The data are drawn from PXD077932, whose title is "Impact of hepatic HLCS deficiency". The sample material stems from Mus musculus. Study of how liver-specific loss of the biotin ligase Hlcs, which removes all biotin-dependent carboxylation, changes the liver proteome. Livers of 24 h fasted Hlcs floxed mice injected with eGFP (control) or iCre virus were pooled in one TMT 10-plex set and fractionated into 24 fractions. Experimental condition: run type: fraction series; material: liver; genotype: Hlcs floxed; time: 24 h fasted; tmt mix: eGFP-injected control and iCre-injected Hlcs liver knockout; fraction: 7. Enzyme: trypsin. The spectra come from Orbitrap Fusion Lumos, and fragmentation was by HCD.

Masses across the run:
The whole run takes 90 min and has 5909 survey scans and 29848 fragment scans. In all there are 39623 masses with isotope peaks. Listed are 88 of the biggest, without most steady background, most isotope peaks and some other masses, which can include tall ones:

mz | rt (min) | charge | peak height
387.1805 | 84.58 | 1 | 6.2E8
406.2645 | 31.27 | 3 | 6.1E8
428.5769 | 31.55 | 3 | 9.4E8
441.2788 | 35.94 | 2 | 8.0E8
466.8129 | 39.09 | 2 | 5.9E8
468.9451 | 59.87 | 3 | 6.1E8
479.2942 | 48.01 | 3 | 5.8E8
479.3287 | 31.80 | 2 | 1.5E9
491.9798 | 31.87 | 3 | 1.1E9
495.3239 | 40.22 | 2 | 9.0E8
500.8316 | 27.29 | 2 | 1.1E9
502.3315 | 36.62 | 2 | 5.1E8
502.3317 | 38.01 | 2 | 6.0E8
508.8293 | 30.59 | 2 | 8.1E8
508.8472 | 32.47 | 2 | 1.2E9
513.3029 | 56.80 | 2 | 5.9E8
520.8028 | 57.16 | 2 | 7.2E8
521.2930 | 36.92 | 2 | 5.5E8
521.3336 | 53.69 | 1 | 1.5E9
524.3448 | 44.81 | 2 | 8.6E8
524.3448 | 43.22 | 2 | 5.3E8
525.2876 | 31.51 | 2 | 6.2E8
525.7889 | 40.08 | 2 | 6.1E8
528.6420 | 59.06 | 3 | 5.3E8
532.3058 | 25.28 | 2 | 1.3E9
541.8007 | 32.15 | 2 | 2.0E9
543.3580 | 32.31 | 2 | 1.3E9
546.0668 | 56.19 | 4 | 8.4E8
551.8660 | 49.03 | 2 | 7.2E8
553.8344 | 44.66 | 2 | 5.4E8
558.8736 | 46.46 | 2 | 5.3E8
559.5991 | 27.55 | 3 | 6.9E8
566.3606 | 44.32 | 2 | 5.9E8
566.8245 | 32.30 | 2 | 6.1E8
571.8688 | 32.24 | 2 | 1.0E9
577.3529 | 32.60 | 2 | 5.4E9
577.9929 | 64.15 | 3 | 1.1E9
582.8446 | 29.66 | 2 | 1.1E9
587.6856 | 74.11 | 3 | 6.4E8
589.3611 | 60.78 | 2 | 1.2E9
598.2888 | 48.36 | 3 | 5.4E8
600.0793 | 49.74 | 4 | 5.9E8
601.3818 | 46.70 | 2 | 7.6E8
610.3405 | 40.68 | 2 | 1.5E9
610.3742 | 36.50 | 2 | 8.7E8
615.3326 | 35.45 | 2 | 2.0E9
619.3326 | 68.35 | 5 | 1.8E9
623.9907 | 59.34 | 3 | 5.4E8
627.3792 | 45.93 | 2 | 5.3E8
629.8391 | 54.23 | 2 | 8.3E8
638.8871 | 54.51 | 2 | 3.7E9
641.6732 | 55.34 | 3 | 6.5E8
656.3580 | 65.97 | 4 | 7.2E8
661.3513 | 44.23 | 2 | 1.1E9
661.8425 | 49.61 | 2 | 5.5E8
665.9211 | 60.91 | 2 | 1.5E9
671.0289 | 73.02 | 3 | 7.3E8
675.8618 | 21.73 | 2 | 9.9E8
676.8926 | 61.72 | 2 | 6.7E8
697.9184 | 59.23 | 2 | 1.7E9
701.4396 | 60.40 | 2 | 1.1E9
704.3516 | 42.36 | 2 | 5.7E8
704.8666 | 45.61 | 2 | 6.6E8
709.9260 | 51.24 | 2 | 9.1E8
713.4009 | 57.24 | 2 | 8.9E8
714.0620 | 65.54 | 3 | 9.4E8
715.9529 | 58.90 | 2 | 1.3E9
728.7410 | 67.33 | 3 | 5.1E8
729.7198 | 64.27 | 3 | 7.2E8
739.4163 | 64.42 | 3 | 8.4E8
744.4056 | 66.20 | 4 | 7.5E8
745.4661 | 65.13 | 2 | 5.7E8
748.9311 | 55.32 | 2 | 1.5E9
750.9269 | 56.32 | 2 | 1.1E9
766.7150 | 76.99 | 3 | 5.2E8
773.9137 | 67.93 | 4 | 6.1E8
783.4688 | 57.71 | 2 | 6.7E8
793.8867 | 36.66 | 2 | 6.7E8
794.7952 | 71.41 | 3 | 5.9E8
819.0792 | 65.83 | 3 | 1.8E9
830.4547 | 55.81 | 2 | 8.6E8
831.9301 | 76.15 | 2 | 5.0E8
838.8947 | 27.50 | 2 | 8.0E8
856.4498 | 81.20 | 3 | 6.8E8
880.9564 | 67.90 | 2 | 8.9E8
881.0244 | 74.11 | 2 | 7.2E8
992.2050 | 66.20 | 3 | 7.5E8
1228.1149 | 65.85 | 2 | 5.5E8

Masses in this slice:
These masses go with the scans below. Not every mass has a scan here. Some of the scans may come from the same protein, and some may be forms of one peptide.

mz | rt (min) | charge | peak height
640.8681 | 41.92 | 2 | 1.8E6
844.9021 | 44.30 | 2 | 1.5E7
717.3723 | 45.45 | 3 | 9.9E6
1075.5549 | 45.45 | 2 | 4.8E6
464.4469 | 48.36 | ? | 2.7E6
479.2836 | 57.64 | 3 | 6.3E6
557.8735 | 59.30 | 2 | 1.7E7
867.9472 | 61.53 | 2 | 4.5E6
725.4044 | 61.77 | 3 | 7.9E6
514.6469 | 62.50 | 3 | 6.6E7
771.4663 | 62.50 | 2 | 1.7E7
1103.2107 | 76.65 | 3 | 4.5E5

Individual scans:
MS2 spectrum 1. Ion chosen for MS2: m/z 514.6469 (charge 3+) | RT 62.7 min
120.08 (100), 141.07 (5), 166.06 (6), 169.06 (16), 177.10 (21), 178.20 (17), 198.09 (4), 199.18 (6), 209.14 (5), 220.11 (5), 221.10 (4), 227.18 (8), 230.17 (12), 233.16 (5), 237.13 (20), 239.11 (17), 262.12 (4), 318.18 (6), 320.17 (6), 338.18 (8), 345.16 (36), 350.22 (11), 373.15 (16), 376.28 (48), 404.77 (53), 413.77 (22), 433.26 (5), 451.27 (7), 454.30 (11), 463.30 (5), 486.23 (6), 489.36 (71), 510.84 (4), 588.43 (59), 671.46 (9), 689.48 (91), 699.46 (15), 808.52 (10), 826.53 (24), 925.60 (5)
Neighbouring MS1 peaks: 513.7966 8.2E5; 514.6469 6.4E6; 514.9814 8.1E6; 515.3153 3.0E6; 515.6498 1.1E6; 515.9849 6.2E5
ID: EGGFLLVHTVLK[TMT6plex] (99%)
Protein: Fatty acid synthase (Fasn, P19096)
Assigned peaks:
120.08	imm(F)
689.48	y4
489.36	y2
588.43	y3
404.77	y5-H2O 2+
376.28	y1
826.53	y5
413.77	y5 2+
237.13	internal VH
239.11	internal HT
169.06	b2-H2O
373.15	b4-H2O
230.17	tag ion
454.30	y6-H2O 2+
350.22	internal LVH
808.52	y5-H2O
671.46	y4-H2O
227.18	internal LL
338.18	internal VHT
451.27	internal LVHT
199.18	internal LL-CO
318.18	internal GFL
320.17	internal VHT-H2O
486.23	b5-H2O
925.60	y6
209.14	internal VH-CO
463.30	y6 2+
221.10	internal HT-H2O
262.12	internal GGF
510.84	y7-H2O 2+

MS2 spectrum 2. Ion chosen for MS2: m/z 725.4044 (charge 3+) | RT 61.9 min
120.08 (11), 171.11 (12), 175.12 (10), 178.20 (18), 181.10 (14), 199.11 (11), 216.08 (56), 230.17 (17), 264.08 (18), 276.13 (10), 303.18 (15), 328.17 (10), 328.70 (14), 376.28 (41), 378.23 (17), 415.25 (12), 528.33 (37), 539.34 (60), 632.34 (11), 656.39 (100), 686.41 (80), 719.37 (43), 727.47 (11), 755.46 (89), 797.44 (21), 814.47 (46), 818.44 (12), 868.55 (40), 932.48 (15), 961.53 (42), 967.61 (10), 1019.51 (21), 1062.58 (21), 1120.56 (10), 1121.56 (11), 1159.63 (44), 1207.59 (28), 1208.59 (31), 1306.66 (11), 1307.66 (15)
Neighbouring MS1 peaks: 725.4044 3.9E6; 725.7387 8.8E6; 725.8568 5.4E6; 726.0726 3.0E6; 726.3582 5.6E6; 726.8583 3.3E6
ID: [TMT6plex]-QGIQVLVSTSNVSSLEGAR (99%)
Protein: Fatty acid synthase (Fasn, P19096)
Assigned peaks:
656.39	b4
755.46	b5
719.37	y7
868.55	b6
528.33	b3
1208.59	y12 isotope
1207.59	y12
1019.51	y10
230.17	tag ion
1307.66	y13 isotope
303.18	y3
932.48	y9
171.11	internal GI
818.44	y8
415.25	b2
1121.56	y11 isotope
1306.66	y13
727.47	a5
632.34	y6
175.12	y1
967.61	b7
1120.56	y11

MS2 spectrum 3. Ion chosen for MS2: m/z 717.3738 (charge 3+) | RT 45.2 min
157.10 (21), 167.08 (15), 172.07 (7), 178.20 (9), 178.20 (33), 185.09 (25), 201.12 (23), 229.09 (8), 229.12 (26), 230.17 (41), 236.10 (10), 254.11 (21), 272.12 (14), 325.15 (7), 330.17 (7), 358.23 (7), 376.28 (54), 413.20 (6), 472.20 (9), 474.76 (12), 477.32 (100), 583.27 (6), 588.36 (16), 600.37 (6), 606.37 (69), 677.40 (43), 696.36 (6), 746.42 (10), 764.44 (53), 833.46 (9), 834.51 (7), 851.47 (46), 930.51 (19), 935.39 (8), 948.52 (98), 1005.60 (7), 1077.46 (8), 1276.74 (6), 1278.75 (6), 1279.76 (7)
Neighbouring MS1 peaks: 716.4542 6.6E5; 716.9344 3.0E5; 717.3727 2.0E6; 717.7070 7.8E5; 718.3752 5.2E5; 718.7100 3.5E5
ID: VETTTSLENGGLPSSAETK[TMT6plex] (99%)
Protein: Clustered mitochondria protein homolog (Cluh, Q5SW19)
Assigned peaks:
477.32	y2
948.52	y7
606.37	y3
376.28	y1
764.44	y5
851.47	y6
677.40	y4
230.17	tag ion
229.12	b2
185.09	internal PS
201.12	a2
157.10	internal PS-CO
254.11	internal PSS-H2O
930.51	y7-H2O
588.36	y3-H2O
167.08	internal PS-H2O
272.12	internal PSS
474.76	y7 2+
746.42	y5-H2O
833.46	y6-H2O
472.20	internal PSSAE
229.09	internal NGG
330.17	b3
172.07	internal NG
413.20	b4-H2O

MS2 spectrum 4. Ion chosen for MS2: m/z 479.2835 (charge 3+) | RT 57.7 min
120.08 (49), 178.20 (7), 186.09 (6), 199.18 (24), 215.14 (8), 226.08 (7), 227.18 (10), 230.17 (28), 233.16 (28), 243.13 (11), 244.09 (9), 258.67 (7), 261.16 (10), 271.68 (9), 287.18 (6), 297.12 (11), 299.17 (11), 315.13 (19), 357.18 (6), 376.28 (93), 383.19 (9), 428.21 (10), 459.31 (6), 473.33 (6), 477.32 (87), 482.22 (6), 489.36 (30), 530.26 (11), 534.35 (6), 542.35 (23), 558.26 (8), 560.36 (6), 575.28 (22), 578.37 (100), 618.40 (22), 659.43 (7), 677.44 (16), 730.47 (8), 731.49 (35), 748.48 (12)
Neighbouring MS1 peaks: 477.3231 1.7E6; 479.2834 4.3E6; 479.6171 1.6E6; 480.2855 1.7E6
ID: FLENALAVTTK[TMT6plex] (99%)
Protein: Clustered mitochondria protein homolog (Cluh, Q5SW19)
Assigned peaks:
578.37	y3
376.28	y1
477.32	y2
120.08	imm(F)
230.17	tag ion
233.16	a2
575.28	b5
315.13	internal ENA
677.44	y4
748.48	y5
243.13	internal LE
299.17	internal NAL
297.12	internal ENA-H2O
261.16	b2
428.21	internal LENA
244.09	internal EN
215.14	internal LE-CO
730.47	y5-H2O
558.26	b5-NH3
226.08	internal EN-H2O
659.43	y4-H2O
459.31	y2-H2O
357.18	internal LEN
560.36	y3-H2O
186.09	internal NA

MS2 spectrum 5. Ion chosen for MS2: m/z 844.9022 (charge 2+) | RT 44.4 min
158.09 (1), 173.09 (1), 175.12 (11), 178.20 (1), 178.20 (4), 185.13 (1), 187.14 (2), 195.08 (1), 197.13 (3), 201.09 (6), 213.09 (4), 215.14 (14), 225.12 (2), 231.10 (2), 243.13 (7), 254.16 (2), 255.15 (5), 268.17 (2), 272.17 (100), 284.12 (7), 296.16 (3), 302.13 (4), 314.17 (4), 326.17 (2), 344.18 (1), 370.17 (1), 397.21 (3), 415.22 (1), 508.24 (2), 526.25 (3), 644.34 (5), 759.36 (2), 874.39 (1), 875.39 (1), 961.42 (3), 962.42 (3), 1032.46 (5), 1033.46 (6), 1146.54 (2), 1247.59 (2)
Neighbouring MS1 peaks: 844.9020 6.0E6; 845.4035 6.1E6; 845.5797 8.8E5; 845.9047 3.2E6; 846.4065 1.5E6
ID: ELAETIASDDGTVDPR (90%) / ELATEIASDDGTVDPR (10%)
Protein: Clustered mitochondria protein homolog (Cluh, Q5SW19)
Assigned peaks under the best match:
272.17	y2
215.14	a2
175.12	y1
243.13	b2
284.12	internal AET-H2O
201.09	internal AE
1033.46	y10 isotope
255.15	y2-NH3
1032.46	y10
644.34	y6
302.13	internal AET
314.17	b3
213.09	internal DP
962.42	y9 isotope
296.16	b3-H2O
961.42	y9
526.25	b5-H2O
326.17	internal ETI-H2O
759.36	y7
225.12	b2-H2O
254.16	y2-H2O
231.10	internal ET
185.13	internal LA
415.22	internal LAET
370.17	y3-NH3
344.18	internal ETI
173.09	internal AE-CO
158.09	y1-NH3
874.39	y8

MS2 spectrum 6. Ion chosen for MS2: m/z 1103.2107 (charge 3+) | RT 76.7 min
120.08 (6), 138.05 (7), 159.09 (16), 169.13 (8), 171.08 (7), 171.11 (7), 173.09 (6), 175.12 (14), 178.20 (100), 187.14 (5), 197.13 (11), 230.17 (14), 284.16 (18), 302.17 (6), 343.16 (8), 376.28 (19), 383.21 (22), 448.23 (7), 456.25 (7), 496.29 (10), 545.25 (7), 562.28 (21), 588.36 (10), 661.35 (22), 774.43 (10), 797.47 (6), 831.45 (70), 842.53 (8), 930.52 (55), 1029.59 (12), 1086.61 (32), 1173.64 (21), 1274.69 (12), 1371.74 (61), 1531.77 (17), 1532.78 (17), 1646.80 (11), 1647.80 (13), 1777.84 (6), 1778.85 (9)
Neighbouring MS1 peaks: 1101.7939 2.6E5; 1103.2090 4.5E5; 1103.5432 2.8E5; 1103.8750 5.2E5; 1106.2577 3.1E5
ID: STLATSSSQPVWLTAMDC[Carbamidomethyl]PTSGVVGLVNC[Carbamidomethyl]LR (99%)
Protein: Fatty acid synthase (Fasn, P19096)
Assigned peaks:
831.45	y7
1371.74	y13
930.52	y8
1086.61	y10
661.35	y5
383.21	internal PVW
562.28	y4
1173.64	y11
284.16	b3-H2O
1532.78	y14 isotope
1531.77	y14
159.09	imm(W)
175.12	y1
1647.80	y15 isotope
1274.69	y12
1029.59	y9
1646.80	y15
197.13	internal PV
496.29	internal PVWL
774.43	y6
1778.85	y16 isotope
169.13	internal PV-CO
343.16	internal PTSG
448.23	y3
545.25	y4-NH3
171.11	internal GL
456.25	b5-H2O
171.08	b2-H2O
302.17	b3
173.09	internal AT
1777.84	y16

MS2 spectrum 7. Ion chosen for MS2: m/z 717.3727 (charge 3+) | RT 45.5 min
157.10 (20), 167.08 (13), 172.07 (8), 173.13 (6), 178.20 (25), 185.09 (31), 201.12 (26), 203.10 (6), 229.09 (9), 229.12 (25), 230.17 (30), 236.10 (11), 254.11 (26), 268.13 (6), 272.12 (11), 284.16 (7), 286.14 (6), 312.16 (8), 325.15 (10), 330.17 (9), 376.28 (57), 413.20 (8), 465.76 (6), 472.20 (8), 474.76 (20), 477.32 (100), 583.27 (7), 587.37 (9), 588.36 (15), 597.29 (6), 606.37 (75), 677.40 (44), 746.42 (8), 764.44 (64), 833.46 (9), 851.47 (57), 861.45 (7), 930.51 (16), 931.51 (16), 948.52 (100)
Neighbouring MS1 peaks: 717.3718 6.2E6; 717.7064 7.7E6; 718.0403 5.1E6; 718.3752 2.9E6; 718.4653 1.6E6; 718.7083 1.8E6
Same precursor as scan 3 and at about the same time. The peaks in common include scan 3's y1, y2, y3, y4, y5, y6, y7 and y7 2+.
ID: VETTTSLENGGLPSSAETK[TMT6plex] (99%)
Protein: Clustered mitochondria protein homolog (Cluh, Q5SW19)
Assigned peaks:
477.32	y2
948.52	y7
606.37	y3
764.44	y5
851.47	y6
376.28	y1
677.40	y4
185.09	internal PS
230.17	tag ion
254.11	internal PSS-H2O
201.12	a2
229.12	b2
474.76	y7 2+
157.10	internal PS-CO
931.51	y7-H2O isotope
930.51	y7-H2O
588.36	y3-H2O
167.08	internal PS-H2O
272.12	internal PSS
229.09	internal NGG
833.46	y6-H2O
330.17	b3
413.20	b4-H2O
746.42	y5-H2O
172.07	internal NG
312.16	b3-H2O
472.20	internal PSSAE
203.10	internal TT
465.76	y7-H2O 2+

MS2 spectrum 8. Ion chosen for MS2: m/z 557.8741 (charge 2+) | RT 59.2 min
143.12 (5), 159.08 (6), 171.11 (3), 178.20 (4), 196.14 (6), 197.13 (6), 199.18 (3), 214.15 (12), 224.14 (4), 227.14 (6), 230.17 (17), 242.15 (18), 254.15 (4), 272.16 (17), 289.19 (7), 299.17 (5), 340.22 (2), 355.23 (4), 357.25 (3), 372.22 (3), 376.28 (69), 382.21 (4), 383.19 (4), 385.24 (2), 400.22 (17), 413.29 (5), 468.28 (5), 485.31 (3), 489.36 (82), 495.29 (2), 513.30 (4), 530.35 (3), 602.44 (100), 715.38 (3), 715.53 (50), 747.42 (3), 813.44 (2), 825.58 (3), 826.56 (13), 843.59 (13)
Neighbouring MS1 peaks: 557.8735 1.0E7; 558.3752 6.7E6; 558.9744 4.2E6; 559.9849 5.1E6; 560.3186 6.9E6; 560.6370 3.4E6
ID: TGIQILLK[TMT6plex] (99%)
Protein: Clustered mitochondria protein homolog (Cluh, Q5SW19)
Assigned peaks:
602.44	y3
489.36	y2
376.28	y1
715.53	y4
242.15	internal IQ
230.17	tag ion
400.22	b4
272.16	b3
826.56	y5-NH3
843.59	y5
214.15	internal IQ-CO
159.08	b2
299.17	internal GIQ
143.12	internal GI-CO
254.15	b3-H2O
382.21	b4-H2O
513.30	b5
383.19	b4-NH3
355.23	internal IQI
171.11	internal GI
485.31	a5
372.22	a4
495.29	b5-H2O

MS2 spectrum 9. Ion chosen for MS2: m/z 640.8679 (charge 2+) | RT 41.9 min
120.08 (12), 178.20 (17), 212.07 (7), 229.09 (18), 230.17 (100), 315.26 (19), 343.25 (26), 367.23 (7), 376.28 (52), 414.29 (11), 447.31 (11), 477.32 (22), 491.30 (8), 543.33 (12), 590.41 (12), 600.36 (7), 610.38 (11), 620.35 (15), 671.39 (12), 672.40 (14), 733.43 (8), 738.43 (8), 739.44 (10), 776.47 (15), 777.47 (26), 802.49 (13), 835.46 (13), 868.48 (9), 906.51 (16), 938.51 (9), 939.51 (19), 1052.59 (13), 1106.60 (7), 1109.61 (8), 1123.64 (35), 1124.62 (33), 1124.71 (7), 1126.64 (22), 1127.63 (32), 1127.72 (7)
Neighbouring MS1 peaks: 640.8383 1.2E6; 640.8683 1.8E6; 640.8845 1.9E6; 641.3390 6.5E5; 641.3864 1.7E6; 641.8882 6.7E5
ID: [TMT6plex]-LQEMSSK[TMT6plex] (85%)
Protein: Fatty acid synthase (Fasn, P19096)
Assigned peaks:
230.17	tag ion
376.28	y1
343.25	b1
315.26	a1
600.36	b3
Another precursor seems to contribute: [TMT6plex]-LAEQYAK[TMT6plex] [z=2] - b2 414.29, y2 447.31, b3 543.33, y3 610.38, b4 671.39, y4 738.43, y6 938.51

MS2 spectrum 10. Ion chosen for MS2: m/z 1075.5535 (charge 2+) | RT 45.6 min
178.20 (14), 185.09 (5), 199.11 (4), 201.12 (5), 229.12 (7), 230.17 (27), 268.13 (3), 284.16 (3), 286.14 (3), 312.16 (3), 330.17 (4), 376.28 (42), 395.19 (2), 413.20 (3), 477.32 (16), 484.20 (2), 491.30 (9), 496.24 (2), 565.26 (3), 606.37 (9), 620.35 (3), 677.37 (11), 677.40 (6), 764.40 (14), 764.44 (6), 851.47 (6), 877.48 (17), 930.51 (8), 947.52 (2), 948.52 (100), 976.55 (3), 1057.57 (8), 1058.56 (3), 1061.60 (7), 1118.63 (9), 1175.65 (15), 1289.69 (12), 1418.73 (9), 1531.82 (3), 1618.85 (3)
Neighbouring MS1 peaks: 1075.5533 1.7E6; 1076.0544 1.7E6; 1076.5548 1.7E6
The same neutral mass as scan 7, in a different charge state and at about the same time. Recurring here: that scan's b3, y1, y2, y3, y4, y5, y6 and y7.
ID: VETTTSLENGGLPSSAETK[TMT6plex] (99%)
Protein: Clustered mitochondria protein homolog (Cluh, Q5SW19)
Assigned peaks:
948.52	y7
376.28	y1
230.17	tag ion
477.32	y2
1175.65	y10
1289.69	y11
606.37	y3
1418.73	y12
1118.63	y9
930.51	y7-H2O
1061.60	y8
229.12	b2
764.44	y5
677.40	y4
851.47	y6
185.09	internal PS
201.12	a2
330.17	b3
413.20	b4-H2O
1618.85	y14
1531.82	y13
312.16	b3-H2O

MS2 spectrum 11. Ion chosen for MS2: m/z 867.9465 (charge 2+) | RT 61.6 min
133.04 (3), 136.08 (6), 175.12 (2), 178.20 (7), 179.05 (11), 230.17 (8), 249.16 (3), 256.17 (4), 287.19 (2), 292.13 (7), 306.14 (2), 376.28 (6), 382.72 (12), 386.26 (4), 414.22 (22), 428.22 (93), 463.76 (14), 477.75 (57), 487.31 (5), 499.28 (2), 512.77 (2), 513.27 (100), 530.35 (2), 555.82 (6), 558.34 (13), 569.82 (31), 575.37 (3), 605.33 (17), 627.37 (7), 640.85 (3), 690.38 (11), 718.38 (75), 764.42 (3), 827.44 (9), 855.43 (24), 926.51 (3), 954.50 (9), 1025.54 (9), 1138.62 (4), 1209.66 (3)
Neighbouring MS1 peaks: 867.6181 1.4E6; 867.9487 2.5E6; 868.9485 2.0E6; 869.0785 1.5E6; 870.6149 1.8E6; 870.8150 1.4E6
ID: [TMT6plex]-GVTAC[Carbamidomethyl]HVALAAYLC[Carbamidomethyl] (99%)
Protein: Thiosulfate sulfurtransferase (Tst, P52196)
Assigned peaks:
513.27	b8 2+
718.38	b5
477.75	b7 2+
569.82	b9 2+
855.43	b6
605.33	b10 2+
558.34	b4
179.05	y1
690.38	a5
954.50	b7
827.44	a6
1025.54	b8
230.17	tag ion
292.13	y2
136.08	imm(Y)
487.31	b3
1138.62	b9
256.17	internal ALA
386.26	b2
1209.66	b10
926.51	a7
133.04	imm(C(cam))
640.85	b11 2+
306.14	internal AAY
530.35	a4
287.19	b1

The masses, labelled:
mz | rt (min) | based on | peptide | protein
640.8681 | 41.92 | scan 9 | [TMT6plex]-LQEMSSK[TMT6plex] | Fasn
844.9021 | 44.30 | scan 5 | ELAETIASDDGTVDPR | Cluh
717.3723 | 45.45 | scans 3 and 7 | VETTTSLENGGLPSSAETK[TMT6plex] | Cluh
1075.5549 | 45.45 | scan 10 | VETTTSLENGGLPSSAETK[TMT6plex] | Cluh
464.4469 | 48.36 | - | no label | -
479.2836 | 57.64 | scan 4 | FLENALAVTTK[TMT6plex] | Cluh
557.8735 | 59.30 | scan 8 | TGIQILLK[TMT6plex] | Cluh
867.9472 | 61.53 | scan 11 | [TMT6plex]-GVTAC[Carbamidomethyl]HVALAAYLC[Carbamidomethyl] | Tst
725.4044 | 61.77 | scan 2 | [TMT6plex]-QGIQVLVSTSNVSSLEGAR | Fasn
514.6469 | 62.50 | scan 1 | EGGFLLVHTVLK[TMT6plex] | Fasn
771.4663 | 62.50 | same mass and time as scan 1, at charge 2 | EGGFLLVHTVLK[TMT6plex] | Fasn
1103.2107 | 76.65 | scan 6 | STLATSSSQPVWLTAMDC[Carbamidomethyl]PTSGVVGLVNC[Carbamidomethyl]LR | Fasn

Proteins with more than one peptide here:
- Scans 1, 2, 6 and 9: 4 peptides of Fatty acid synthase (Fasn, P19096). These scans cover residues 1333-1344, 1424-1454, 1928-1946 and 2181-2187 of its 2504 residues.
- Scans 3, 4, 5, 7, 8 and 10: 4 peptides of Clustered mitochondria protein homolog (Cluh, Q5SW19). These scans cover residues 636-654, 680-695, 939-946 and 1128-1138 of its 1315 residues.